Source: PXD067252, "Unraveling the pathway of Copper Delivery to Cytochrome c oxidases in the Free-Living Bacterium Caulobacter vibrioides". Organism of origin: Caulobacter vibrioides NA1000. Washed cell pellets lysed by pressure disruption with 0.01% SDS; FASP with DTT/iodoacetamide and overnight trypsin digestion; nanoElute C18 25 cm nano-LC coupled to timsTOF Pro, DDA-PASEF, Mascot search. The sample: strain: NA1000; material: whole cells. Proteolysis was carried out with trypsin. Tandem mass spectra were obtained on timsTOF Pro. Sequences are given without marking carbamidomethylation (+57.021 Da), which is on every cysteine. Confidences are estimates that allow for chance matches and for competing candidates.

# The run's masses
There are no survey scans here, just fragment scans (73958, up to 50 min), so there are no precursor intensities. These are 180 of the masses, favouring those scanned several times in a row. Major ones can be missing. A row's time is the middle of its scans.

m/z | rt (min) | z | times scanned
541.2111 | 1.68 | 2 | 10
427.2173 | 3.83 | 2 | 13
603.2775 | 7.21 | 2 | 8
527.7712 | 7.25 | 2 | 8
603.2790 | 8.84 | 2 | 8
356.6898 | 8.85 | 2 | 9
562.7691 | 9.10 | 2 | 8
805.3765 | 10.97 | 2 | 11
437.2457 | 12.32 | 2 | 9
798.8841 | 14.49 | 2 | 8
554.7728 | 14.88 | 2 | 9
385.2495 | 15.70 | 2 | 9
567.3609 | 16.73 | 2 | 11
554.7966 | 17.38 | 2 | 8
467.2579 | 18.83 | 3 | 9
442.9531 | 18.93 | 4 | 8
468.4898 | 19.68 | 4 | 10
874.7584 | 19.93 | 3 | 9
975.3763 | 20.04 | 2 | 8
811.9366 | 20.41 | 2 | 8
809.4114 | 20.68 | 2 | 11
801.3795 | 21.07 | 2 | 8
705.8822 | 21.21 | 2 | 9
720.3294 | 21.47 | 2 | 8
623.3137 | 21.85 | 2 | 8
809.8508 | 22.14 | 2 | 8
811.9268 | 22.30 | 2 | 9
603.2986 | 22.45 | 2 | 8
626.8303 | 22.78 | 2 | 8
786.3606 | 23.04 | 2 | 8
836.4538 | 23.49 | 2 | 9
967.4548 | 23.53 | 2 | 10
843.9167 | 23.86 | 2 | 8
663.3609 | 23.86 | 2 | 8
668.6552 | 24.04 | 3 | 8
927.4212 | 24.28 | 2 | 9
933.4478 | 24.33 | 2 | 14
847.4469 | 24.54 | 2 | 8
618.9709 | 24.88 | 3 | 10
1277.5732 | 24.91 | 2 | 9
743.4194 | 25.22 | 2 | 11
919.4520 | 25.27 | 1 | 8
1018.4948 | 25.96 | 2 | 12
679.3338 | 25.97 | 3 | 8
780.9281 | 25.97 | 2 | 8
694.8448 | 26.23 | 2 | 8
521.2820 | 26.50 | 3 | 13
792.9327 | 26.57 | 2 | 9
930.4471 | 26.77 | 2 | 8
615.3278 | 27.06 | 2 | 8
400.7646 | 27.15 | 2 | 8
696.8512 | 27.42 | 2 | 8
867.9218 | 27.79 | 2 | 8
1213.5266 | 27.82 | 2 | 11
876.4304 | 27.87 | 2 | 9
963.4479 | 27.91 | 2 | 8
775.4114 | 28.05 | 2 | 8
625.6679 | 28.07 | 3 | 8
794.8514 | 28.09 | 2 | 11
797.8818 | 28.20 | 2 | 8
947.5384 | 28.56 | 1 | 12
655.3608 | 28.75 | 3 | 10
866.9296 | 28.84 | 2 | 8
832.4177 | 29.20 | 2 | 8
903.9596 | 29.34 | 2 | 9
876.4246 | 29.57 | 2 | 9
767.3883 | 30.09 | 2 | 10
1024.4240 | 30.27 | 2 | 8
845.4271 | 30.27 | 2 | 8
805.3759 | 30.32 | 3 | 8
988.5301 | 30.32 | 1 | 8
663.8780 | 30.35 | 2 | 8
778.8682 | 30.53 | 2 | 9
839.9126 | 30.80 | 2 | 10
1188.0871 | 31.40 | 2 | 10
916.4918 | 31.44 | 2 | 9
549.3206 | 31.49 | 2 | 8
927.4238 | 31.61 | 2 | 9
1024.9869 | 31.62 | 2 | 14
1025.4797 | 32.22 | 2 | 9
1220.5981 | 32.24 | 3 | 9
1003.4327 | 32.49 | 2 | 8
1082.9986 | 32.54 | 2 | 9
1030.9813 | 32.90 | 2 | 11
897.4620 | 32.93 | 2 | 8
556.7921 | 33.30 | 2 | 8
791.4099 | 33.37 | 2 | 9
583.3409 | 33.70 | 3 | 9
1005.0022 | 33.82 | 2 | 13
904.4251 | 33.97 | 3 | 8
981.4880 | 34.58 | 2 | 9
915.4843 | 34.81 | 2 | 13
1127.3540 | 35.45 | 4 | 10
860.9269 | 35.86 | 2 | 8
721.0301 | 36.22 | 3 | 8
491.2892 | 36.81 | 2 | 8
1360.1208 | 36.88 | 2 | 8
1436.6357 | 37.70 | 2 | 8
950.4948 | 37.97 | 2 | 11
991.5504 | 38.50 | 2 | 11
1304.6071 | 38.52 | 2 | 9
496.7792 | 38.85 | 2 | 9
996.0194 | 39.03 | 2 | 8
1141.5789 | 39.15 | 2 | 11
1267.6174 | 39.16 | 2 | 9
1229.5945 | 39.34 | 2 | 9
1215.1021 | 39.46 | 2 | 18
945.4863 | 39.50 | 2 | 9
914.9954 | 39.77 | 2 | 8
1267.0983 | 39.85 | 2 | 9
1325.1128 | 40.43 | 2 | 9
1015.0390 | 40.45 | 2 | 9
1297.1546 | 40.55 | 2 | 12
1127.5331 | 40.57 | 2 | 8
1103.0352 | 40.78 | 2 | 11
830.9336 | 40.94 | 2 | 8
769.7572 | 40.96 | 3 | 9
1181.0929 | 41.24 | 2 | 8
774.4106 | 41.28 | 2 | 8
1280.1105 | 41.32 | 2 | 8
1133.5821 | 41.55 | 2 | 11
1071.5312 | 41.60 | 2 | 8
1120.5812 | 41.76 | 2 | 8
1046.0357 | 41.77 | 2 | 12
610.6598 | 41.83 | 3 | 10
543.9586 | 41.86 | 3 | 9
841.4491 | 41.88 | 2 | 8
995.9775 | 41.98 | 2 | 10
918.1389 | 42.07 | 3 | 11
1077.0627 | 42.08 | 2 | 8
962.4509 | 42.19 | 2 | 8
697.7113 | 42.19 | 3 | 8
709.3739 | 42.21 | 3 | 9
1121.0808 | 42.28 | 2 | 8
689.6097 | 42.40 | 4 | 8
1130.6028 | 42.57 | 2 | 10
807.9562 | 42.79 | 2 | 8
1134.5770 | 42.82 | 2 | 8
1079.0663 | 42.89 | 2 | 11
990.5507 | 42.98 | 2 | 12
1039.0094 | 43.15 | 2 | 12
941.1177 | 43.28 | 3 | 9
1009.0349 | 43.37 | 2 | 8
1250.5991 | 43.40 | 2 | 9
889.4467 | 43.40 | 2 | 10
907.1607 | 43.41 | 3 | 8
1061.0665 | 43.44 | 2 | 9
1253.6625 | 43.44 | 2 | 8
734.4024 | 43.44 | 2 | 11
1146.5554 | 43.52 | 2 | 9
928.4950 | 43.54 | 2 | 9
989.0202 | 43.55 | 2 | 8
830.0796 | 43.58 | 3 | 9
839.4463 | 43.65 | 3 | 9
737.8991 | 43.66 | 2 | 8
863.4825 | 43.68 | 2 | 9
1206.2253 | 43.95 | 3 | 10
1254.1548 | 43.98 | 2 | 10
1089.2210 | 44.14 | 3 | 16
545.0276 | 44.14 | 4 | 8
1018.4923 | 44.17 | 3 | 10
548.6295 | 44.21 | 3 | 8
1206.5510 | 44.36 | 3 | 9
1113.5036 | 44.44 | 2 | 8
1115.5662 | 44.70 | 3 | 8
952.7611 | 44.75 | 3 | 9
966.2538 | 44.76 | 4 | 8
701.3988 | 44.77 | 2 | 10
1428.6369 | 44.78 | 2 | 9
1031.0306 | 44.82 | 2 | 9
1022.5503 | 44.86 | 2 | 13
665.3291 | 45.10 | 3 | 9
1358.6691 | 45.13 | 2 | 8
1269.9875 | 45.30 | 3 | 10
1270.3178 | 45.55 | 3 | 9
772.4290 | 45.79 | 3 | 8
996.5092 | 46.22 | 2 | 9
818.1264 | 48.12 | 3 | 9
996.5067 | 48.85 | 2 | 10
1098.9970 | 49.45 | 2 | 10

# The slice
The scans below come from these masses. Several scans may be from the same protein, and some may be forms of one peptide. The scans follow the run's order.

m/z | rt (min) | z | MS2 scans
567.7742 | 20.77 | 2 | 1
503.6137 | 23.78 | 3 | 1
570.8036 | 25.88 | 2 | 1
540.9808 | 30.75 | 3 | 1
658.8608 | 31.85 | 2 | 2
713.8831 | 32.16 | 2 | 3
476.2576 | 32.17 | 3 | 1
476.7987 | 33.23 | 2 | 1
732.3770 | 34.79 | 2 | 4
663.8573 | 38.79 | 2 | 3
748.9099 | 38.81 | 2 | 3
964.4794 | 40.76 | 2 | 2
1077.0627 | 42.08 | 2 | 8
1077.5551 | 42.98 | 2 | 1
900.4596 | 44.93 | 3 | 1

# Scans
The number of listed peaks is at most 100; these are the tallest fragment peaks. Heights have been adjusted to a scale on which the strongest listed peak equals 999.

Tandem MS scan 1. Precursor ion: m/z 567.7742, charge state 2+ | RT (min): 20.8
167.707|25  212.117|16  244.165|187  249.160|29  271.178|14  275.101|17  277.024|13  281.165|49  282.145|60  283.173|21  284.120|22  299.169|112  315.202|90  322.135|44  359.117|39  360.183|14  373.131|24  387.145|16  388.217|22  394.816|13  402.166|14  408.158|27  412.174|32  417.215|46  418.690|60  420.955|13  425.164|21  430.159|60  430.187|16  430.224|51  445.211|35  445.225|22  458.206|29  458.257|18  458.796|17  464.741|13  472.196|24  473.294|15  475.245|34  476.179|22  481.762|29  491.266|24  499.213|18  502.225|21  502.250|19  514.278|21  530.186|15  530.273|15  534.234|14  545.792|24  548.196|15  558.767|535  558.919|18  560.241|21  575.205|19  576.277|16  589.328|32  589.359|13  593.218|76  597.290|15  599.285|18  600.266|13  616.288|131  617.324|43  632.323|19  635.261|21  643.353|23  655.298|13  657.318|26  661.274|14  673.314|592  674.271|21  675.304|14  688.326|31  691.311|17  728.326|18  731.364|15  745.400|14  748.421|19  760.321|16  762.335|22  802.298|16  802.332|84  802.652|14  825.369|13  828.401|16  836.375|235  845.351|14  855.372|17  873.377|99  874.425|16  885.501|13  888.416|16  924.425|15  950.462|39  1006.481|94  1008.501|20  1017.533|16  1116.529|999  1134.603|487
Peptide call: QGLYGGEDAPK
Conf.: confident
Source protein: Protein ImuB (imuB, B8H428)
Marked peaks:
mz,ion
244.17,y2
315.20,y3
430.22,y4
616.29,y6
673.31,y7
836.38,y8
418.69,y8^2
1006.48,y10
299.17,b3
576.28,b6
655.30,y7-H2O
281.17,b3-H2O
282.15,b3-NH3
445.21,b4-NH3
502.23,b5-NH3
802.33,b8-H2O
873.38,b9-H2O
271.18,a3
558.77,parent-H2O^2
359.12,int(GGED)
373.13,int(GEDA)

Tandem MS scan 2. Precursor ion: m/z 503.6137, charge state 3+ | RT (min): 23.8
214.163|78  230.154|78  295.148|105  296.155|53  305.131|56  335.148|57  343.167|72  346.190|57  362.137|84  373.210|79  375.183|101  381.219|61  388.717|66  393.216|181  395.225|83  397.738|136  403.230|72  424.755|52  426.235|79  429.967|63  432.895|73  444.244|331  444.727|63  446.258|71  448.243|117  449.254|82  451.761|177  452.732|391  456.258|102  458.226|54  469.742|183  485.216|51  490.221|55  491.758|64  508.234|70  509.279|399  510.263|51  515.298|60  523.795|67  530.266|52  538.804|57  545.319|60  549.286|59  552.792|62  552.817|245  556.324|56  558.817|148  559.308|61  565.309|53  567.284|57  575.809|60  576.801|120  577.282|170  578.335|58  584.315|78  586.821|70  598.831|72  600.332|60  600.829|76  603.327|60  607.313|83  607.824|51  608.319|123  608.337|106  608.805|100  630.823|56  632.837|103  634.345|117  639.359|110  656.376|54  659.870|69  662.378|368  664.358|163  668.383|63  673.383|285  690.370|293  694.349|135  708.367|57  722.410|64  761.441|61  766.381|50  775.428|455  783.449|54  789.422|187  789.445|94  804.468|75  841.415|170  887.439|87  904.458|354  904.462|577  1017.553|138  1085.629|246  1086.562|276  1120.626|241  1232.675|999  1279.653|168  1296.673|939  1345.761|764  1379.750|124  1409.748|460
Peptide call: VLEGRPHIVDVM[Oxidation]K
Conf.: confident
Source protein: Carbamoyl phosphate synthase large chain (carB, Q9A4D6)
Marked peaks:
mz,ion
393.22,y3
508.23,y4
607.31,y5
584.32,y10^2
1296.67,y11
432.90,y11^3
1409.75,y12
789.45,b7
395.23,b7^2
451.76,b8^2
558.82,b10^2
608.34,b11^2
444.24,y4-CH4SO
575.81,y10-NH3^2
1232.68,y11-CH4SO
1279.65,y11-NH3
1345.76,y12-CH4SO
381.22,b4-H2O
761.44,a7

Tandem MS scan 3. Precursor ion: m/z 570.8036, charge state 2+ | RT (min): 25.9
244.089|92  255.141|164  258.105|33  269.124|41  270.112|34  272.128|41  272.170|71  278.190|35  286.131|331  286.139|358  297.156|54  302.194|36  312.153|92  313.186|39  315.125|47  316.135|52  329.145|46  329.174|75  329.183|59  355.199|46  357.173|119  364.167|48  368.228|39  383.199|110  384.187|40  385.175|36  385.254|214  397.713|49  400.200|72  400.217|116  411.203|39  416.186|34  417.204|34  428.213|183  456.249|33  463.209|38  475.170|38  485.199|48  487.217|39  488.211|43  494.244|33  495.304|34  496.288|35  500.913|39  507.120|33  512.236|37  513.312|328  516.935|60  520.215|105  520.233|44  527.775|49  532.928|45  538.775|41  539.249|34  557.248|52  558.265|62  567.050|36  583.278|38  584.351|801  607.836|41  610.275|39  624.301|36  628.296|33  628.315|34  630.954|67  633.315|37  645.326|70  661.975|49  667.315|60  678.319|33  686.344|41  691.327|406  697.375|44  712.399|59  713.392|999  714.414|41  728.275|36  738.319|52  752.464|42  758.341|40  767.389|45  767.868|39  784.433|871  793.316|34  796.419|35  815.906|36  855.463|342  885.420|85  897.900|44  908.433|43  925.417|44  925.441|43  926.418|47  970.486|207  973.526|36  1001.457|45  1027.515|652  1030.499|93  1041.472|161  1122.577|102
Peptide call: LGDAAEAQLPR
Conf.: confident
Source protein: Protein ImuB (imuB, B8H428)
Marked peaks:
mz,ion
272.17,y2
385.25,y3
513.31,y4
584.35,y5
713.39,y6
784.43,y7
855.46,y8
970.49,y9
1027.52,y10
286.14,b3
357.17,b4
428.21,b5
557.25,b6
628.30,b7
255.14,y2-NH3
368.23,y3-NH3
495.30,y4-H2O
496.29,y4-NH3
767.39,y7-NH3
539.25,b6-H2O
610.28,b7-H2O
329.18,a4
400.22,a5
313.19,int(AQL)
329.15,int(EAQ)

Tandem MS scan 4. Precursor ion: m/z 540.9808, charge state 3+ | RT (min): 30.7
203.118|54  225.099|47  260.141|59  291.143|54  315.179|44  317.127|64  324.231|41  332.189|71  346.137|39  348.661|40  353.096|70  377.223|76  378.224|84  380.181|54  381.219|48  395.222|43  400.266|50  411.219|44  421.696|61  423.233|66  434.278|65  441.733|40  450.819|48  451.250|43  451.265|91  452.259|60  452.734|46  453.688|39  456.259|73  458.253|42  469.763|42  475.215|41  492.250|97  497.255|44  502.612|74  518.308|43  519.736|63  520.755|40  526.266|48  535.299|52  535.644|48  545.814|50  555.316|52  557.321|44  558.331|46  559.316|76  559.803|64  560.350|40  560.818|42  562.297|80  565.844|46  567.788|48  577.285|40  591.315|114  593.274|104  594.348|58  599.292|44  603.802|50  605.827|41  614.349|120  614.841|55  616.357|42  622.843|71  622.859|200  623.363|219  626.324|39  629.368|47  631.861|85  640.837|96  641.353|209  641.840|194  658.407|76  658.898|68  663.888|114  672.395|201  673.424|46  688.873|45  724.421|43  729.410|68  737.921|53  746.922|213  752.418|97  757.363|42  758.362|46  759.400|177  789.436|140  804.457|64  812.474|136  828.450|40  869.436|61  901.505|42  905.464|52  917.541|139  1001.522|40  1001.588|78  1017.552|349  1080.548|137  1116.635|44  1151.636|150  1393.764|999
Peptide call: KVLEGRPHIVDVMK
Conf.: confident
Source protein: Carbamoyl phosphate synthase large chain (carB, Q9A4D6)
Marked peaks:
mz,ion
377.22,y3
492.25,y4
591.32,y5
469.76,y8^2
1151.64,y10
640.84,y11^2
1393.76,y12
746.92,y13^2
917.54,b8
622.86,b11^2
672.40,b12^2
737.92,b13^2
260.14,y2-H2O
688.87,y12-NH3^2
324.23,b3-NH3
614.35,b11-NH3^2
663.89,b12-NH3^2
729.41,b13-NH3^2
535.30,parent-NH3^3
456.26,int(LEGR)
562.30,int(PHIVD)
623.36,b11^2 M+1

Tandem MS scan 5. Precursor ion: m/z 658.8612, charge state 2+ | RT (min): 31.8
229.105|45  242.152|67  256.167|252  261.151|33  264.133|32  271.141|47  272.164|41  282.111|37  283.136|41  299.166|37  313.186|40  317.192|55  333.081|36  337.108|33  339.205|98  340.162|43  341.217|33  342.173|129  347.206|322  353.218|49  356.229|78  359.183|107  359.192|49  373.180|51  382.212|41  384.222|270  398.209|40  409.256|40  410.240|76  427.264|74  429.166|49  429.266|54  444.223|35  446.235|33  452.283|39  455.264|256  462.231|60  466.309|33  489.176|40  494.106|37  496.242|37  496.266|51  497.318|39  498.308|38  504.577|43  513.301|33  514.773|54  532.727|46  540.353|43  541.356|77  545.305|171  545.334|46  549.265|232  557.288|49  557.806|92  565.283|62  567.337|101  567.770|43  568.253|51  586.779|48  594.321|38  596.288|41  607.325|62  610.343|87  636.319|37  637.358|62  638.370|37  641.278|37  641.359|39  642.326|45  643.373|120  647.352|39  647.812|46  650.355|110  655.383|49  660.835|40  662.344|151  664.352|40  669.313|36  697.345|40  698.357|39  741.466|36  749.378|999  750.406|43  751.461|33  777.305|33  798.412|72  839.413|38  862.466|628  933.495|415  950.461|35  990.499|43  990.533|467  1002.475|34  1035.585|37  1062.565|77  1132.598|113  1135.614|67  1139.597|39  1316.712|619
Peptide call: LAAAGAISLSDTAR
Conf.: confident
Source protein: Malonyl CoA-acyl carrier protein transacylase (CCNA_01746, A0A0H3C853)
Marked peaks:
mz,ion
347.21,y3
462.23,y4
549.27,y5
662.34,y6
749.38,y7
862.47,y8
933.50,y9
990.53,y10
1132.60,y12
256.17,b3
384.22,b5
455.26,b6
655.38,b8
444.22,y4-H2O
557.81,y12-H2O^2
637.36,b8-H2O
356.23,a5
650.36,parent-NH3^2
242.15,int(GAI)
271.14,int(AAAG)
313.19,int(AGAI)

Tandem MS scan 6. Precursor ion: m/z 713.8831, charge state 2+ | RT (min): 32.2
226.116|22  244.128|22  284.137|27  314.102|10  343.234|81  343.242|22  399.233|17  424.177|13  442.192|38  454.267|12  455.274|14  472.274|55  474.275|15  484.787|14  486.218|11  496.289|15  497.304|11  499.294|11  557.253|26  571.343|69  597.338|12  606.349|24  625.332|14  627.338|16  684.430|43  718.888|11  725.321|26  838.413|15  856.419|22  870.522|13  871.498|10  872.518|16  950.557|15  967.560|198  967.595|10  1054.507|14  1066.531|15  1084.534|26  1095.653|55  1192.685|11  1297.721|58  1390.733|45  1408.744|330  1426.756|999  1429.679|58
Peptide call: ESDKPWIVEPVK
Conf.: confident
Source protein: Carbamoyl phosphate synthase large chain (carB, Q9A4D6)
Marked peaks:
mz,ion
343.23,y3
472.27,y4
571.34,y5
684.43,y6
870.52,y7
967.56,y8
1095.65,y9
1297.72,y11
557.25,b5
856.42,b7
1084.53,b9
454.27,y4-H2O
1192.69,y10-H2O
597.34,y10-NH3^2
314.10,b3-H2O
442.19,b4-H2O
725.32,b6-H2O
838.41,b7-H2O
1066.53,b9-H2O
1426.76,parent
496.29,int(PWIV)
625.33,int(PWIVE)

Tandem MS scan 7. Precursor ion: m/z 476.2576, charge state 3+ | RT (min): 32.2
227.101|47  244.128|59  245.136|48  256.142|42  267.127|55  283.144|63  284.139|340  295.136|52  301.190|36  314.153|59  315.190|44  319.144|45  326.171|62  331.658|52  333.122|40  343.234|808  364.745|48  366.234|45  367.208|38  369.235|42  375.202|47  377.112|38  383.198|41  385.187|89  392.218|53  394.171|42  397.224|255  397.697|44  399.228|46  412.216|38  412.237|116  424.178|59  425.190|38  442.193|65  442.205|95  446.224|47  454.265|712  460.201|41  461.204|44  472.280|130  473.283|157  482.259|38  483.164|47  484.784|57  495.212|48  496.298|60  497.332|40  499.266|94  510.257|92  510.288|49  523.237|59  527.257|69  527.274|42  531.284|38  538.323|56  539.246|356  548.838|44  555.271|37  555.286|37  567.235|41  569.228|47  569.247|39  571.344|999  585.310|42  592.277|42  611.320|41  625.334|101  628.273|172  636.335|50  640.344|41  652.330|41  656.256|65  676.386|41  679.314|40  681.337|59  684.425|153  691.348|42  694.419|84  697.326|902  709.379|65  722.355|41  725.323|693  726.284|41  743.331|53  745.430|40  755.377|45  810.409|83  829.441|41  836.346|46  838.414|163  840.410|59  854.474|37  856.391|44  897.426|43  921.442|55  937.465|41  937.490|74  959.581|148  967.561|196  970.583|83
Same neutral mass as scan 6, in a different charge state and at about the same time. Shared peaks include that scan's y3, y4, y5, y6 and y8.
Peptide call: ESDKPWIVEPVK
Conf.: fairly confident
Source protein: Carbamoyl phosphate synthase large chain (carB, Q9A4D6)
Marked peaks:
mz,ion
343.23,y3
472.28,y4
571.34,y5
684.43,y6
967.56,y8
460.20,b4
743.33,b6
454.27,y4-H2O
640.34,y11-H2O^2
442.19,b4-H2O
539.25,b5-H2O
725.32,b6-H2O
838.41,b7-H2O
937.49,b8-H2O
227.10,int(EP)
244.13,int(DK)
256.14,int(PW-CO)
284.14,int(PW)
326.17,int(VEP)
397.22,int(PWI)
527.26,int(DKPW)
625.33,int(PWIVE)

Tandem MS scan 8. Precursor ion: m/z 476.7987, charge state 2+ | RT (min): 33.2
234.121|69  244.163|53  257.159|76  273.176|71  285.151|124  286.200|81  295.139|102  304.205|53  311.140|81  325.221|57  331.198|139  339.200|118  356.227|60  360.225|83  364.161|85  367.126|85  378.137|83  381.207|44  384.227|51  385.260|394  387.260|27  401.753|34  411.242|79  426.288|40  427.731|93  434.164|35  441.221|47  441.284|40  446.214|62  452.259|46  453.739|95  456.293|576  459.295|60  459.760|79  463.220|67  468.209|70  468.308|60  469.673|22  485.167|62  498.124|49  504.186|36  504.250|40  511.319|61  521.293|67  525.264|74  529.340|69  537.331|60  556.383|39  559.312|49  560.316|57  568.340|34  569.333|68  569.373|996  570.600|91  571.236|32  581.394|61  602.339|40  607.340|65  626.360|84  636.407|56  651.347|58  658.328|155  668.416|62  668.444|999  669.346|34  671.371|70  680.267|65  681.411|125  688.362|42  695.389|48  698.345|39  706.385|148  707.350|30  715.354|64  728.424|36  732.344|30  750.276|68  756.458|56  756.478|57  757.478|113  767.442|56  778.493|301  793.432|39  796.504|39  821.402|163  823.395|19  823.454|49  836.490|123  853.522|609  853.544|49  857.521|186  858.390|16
Peptide call: VGQVLALPR
Conf.: confident
Source protein: Protein ImuB (imuB, B8H428)
Marked peaks:
mz,ion
385.26,y3
456.29,y4
569.37,y5
668.44,y6
796.50,y7
853.52,y8
285.15,b3
384.23,b4
568.34,b6
778.49,b8
836.49,y8-NH3
257.16,a3
356.23,a4

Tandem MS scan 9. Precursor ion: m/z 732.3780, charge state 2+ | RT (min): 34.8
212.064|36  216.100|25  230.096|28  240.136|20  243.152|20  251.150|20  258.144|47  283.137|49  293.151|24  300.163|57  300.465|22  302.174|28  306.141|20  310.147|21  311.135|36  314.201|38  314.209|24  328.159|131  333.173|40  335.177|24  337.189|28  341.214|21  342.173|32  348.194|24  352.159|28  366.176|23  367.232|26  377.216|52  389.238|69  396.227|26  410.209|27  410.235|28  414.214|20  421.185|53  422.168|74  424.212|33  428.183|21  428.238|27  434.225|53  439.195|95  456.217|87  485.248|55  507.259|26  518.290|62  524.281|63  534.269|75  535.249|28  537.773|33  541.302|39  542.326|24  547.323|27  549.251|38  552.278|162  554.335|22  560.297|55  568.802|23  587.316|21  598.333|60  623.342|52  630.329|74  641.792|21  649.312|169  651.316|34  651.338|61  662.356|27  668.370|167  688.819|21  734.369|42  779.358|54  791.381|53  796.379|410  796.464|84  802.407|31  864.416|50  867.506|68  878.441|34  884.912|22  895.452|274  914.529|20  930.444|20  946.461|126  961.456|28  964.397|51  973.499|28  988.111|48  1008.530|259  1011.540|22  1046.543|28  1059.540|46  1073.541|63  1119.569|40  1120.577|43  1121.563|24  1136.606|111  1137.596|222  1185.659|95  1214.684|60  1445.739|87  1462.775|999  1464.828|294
Peptide call: NGGVQLVFNTTEGK
Conf.: confident
Source protein: Carbamoyl phosphate synthase large chain (carB, Q9A4D6)
Marked peaks:
mz,ion
333.17,y3
434.23,y4
649.31,y6
796.38,y7
895.45,y8
1008.53,y9
568.80,y10^2
328.16,b4
456.22,b5
668.37,b7
779.36,y7-NH3
1119.57,y10-NH3
212.06,b3-NH3
310.15,b4-H2O
311.14,b4-NH3
439.20,b5-NH3
552.28,b6-NH3
651.34,b7-NH3
300.16,a4
341.21,int(VQL)
342.17,int(GGVQ)
1120.58,y10-NH3 M+1
Likely also present: FEDRPFAPIIEK, 2+, precursor 731.39. Ions: y3 389.24, y8 914.53, b9 1073.54, y10 1185.66

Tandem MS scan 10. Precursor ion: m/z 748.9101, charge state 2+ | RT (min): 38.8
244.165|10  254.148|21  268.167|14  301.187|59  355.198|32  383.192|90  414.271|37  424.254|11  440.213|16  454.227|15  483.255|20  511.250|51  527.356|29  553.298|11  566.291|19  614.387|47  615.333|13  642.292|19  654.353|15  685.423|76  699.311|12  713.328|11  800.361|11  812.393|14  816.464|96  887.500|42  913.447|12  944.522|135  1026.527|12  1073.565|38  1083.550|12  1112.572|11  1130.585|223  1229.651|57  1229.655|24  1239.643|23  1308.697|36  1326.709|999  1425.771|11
Peptide call: AVPVGEGAMASLIGPK
Conf.: confident
Source protein: Malonyl CoA-acyl carrier protein transacylase (CCNA_01746, A0A0H3C853)
Marked peaks:
mz,ion
244.17,y2
301.19,y3
414.27,y4
527.36,y5
614.39,y6
685.42,y7
816.46,y8
887.50,y9
944.52,y10
1073.57,y11
1130.59,y12
1229.66,y13
615.33,y13^2
1326.71,y14
1425.77,y15
268.17,b3
424.25,b5
553.30,b6
812.39,b9
1083.55,b12
1112.57,y12-H2O
1308.70,y14-H2O
254.15,int(PVG)
383.19,int(PVGE)
440.21,int(PVGEG)
511.25,int(PVGEGA)

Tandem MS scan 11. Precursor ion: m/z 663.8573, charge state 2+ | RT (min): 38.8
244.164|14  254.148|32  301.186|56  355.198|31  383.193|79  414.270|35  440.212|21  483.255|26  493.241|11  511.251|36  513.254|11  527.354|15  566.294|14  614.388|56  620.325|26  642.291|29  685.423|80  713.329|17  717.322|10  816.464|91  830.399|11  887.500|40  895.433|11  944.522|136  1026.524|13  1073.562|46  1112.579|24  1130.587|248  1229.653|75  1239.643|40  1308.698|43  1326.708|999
Compared with scan 10, the neutral mass is about 170.11 Da lighter. The peaks in common include scan 10's y6, y7, y8, y9, y10, y11, y12 and y13. Shifted by that mass: that scan's b5 to 254.15 (b3 here), b6 to 383.19 (b4 here), b9 to 642.29 (b7 here).
Peptide call: PVGEGAMASLIGPK
Conf.: confident
Source protein: Malonyl CoA-acyl carrier protein transacylase (CCNA_01746, A0A0H3C853)
Marked peaks:
mz,ion
244.16,y2
301.19,y3
414.27,y4
527.35,y5
614.39,y6
685.42,y7
816.46,y8
887.50,y9
944.52,y10
1073.56,y11
1130.59,y12
1229.65,y13
254.15,b3
383.19,b4
440.21,b5
511.25,b6
642.29,b7
713.33,b8
1026.52,b11
1112.58,y12-H2O
493.24,b6-H2O
895.43,b10-H2O
355.20,a4
483.26,a6
1326.71,parent

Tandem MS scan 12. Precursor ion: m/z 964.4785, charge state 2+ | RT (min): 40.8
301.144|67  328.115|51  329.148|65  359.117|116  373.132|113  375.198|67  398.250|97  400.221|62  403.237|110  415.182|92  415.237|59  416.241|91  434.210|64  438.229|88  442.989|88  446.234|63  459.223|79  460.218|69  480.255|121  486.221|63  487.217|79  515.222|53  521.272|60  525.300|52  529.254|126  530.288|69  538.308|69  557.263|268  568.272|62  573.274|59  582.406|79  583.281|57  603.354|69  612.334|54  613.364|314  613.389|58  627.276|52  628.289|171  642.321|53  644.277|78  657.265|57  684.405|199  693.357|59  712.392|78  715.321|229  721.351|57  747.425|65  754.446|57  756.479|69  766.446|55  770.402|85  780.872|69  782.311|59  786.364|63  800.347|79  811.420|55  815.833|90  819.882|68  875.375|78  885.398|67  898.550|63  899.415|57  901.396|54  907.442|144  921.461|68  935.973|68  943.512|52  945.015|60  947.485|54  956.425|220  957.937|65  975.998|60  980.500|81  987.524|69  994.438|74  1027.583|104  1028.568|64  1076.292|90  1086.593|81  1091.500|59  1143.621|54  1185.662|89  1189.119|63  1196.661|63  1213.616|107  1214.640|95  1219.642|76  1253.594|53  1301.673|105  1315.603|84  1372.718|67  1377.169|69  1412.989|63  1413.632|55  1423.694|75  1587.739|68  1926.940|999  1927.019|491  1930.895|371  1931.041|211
Peptide call: LDADAAASADETLAPLIDR
Conf.: confident
Source protein: Protein ImuB (imuB, B8H428)
Marked peaks:
mz,ion
403.24,y3
613.36,y5
684.41,y6
898.55,y8
1027.58,y9
415.18,b4
486.22,b5
557.26,b6
628.29,b7
715.32,b8
786.36,b9
901.40,b10
1315.60,b14
642.32,y12-NH3^2
899.42,y18-NH3^2

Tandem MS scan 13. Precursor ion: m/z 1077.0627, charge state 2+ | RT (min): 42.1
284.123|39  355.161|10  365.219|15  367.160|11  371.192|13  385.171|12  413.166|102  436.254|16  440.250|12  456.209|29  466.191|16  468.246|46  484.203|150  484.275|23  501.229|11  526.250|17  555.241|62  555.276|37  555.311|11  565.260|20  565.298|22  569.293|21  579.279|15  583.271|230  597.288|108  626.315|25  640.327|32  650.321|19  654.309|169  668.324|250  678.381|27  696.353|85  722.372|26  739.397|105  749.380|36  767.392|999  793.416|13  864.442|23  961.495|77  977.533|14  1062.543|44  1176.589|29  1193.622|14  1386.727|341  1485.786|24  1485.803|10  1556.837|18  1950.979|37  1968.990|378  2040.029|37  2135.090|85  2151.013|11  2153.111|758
Peptide call: IAPDAEAVPLNTPADLEAFAK
Conf.: confident
Source protein: Malonyl CoA-acyl carrier protein transacylase (CCNA_01746, A0A0H3C853)
Marked peaks:
mz,ion
365.22,y3
436.25,y4
565.30,y5
678.38,y6
793.42,y7
961.50,y9
1062.54,y10
1176.59,y11
1386.73,y13
1485.80,y14
1556.84,y15
1968.99,y19
2040.03,y20
468.25,b5
597.29,b6
668.32,b7
767.39,b8
864.44,b9
977.53,b10
1950.98,y19-H2O
579.28,b6-H2O
650.32,b7-H2O
749.38,b8-H2O
440.25,a5
569.29,a6
640.33,a7
739.40,a8
2153.11,parent
284.12,int(APD)
355.16,int(APDA)
371.19,int(AEAV)
385.17,int(TPAD)
413.17,int(PDAE)
484.20,int(PDAEA)
526.25,int(PADLE)
583.27,int(PDAEAV)

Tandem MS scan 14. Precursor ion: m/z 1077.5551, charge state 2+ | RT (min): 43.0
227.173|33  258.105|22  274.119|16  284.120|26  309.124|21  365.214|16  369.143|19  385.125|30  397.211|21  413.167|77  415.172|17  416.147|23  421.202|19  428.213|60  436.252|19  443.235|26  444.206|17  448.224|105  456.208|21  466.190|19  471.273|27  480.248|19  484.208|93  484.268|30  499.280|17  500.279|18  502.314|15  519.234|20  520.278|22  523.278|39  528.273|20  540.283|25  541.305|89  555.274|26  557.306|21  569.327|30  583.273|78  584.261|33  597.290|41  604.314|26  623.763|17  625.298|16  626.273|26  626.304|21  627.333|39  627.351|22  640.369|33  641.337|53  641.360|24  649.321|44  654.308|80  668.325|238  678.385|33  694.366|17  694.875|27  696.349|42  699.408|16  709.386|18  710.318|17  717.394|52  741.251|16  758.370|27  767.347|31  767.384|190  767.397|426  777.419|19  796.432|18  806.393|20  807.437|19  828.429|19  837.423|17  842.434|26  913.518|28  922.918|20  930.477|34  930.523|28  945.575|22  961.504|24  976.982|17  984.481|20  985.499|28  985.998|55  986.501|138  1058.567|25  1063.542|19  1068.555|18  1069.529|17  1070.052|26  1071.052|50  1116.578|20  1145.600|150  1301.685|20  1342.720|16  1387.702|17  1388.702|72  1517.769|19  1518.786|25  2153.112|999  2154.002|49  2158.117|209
Peptide call: IAPDAEAVPLN[Deamidated]TPADLEAFAK
Conf.: doubtful
Source protein: Malonyl CoA-acyl carrier protein transacylase (CCNA_01746, A0A0H3C853), if the peptide is right
Marked peaks:
mz,ion
365.21,y3
436.25,y4
678.39,y6
961.50,y9
1387.70,y13
694.37,y13^2
985.50,y19^2
397.21,b4
597.29,b6
668.33,b7
767.40,b8
976.98,y19-NH3^2
1068.56,parent-H2O^2
986.00,y19^2 M+1

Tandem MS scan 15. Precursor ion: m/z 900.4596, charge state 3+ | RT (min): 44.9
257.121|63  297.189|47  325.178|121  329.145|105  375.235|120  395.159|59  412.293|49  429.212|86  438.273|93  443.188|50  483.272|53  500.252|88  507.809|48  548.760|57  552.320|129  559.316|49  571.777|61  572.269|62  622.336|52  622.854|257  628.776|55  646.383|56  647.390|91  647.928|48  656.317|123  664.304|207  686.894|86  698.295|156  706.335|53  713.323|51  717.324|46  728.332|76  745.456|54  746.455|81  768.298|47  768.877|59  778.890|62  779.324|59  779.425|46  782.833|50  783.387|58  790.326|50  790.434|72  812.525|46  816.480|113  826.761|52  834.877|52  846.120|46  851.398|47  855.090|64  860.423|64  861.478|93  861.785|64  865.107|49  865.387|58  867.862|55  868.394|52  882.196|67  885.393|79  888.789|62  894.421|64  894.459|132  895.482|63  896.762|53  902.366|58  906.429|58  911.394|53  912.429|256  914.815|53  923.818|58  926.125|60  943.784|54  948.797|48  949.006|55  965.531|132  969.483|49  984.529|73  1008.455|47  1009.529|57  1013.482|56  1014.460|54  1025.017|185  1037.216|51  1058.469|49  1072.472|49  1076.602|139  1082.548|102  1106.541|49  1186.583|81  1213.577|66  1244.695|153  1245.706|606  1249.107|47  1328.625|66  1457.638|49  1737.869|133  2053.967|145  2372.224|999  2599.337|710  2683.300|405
Peptide call: EGPEGDLTLTENAQPALM[Oxidation]AVSLAVTR
Conf.: fairly confident
Source protein: Malonyl CoA-acyl carrier protein transacylase (CCNA_01746, A0A0H3C853)
Marked peaks:
mz,ion
375.24,y3
646.38,y6
745.46,y7
816.48,y8
1076.60,y10
1244.70,y12
622.85,y12^2
686.89,y13^2
779.43,y15^2
894.46,y17^2
698.30,b7
912.43,b9
1013.48,b10
2053.97,b20
395.16,b4-H2O
894.42,b9-H2O

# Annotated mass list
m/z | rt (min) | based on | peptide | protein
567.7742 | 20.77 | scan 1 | QGLYGGEDAPK | imuB
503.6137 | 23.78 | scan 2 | VLEGRPHIVDVM[Oxidation]K | carB
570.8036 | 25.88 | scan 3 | LGDAAEAQLPR | imuB
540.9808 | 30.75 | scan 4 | KVLEGRPHIVDVMK | carB
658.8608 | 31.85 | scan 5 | LAAAGAISLSDTAR | Malonyl CoA-acyl carrier protein transacylase (A0A0H3C853)
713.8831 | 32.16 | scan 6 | ESDKPWIVEPVK | carB
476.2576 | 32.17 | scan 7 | ESDKPWIVEPVK | carB
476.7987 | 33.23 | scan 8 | VGQVLALPR | imuB
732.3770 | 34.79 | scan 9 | NGGVQLVFNTTEGK | carB
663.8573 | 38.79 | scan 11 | PVGEGAMASLIGPK | Malonyl CoA-acyl carrier protein transacylase (A0A0H3C853)
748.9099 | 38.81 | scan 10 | AVPVGEGAMASLIGPK | Malonyl CoA-acyl carrier protein transacylase (A0A0H3C853)
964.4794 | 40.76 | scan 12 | LDADAAASADETLAPLIDR | imuB
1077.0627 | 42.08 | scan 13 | IAPDAEAVPLNTPADLEAFAK | Malonyl CoA-acyl carrier protein transacylase (A0A0H3C853)
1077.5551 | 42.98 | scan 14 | IAPDAEAVPLN[Deamidated]TPADLEAFAK (only a guess) | Malonyl CoA-acyl carrier protein transacylase (A0A0H3C853), if the peptide is right
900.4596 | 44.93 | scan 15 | EGPEGDLTLTENAQPALM[Oxidation]AVSLAVTR | Malonyl CoA-acyl carrier protein transacylase (A0A0H3C853)

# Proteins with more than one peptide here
- Scans 1, 3, 8 and 12: 4 peptides of Protein ImuB (imuB, B8H428). These scans cover residues 130-140, 146-154, 295-313 and 440-450 of its 458 residues.
- Scans 2, 4, 6, 7 and 9: 4 peptides of Carbamoyl phosphate synthase large chain (carB, Q9A4D6). These scans cover residues 977-988 and 1019-1046 of its 1099 residues.
- Scans 5, 10, 11, 13 and 15: 5 peptides of Malonyl CoA-acyl carrier protein transacylase (CCNA_01746, A0A0H3C853). These scans cover residues 49-74, 101-114, 126-141 and 292-312 of its 314 residues. Scan 14 may belong here too.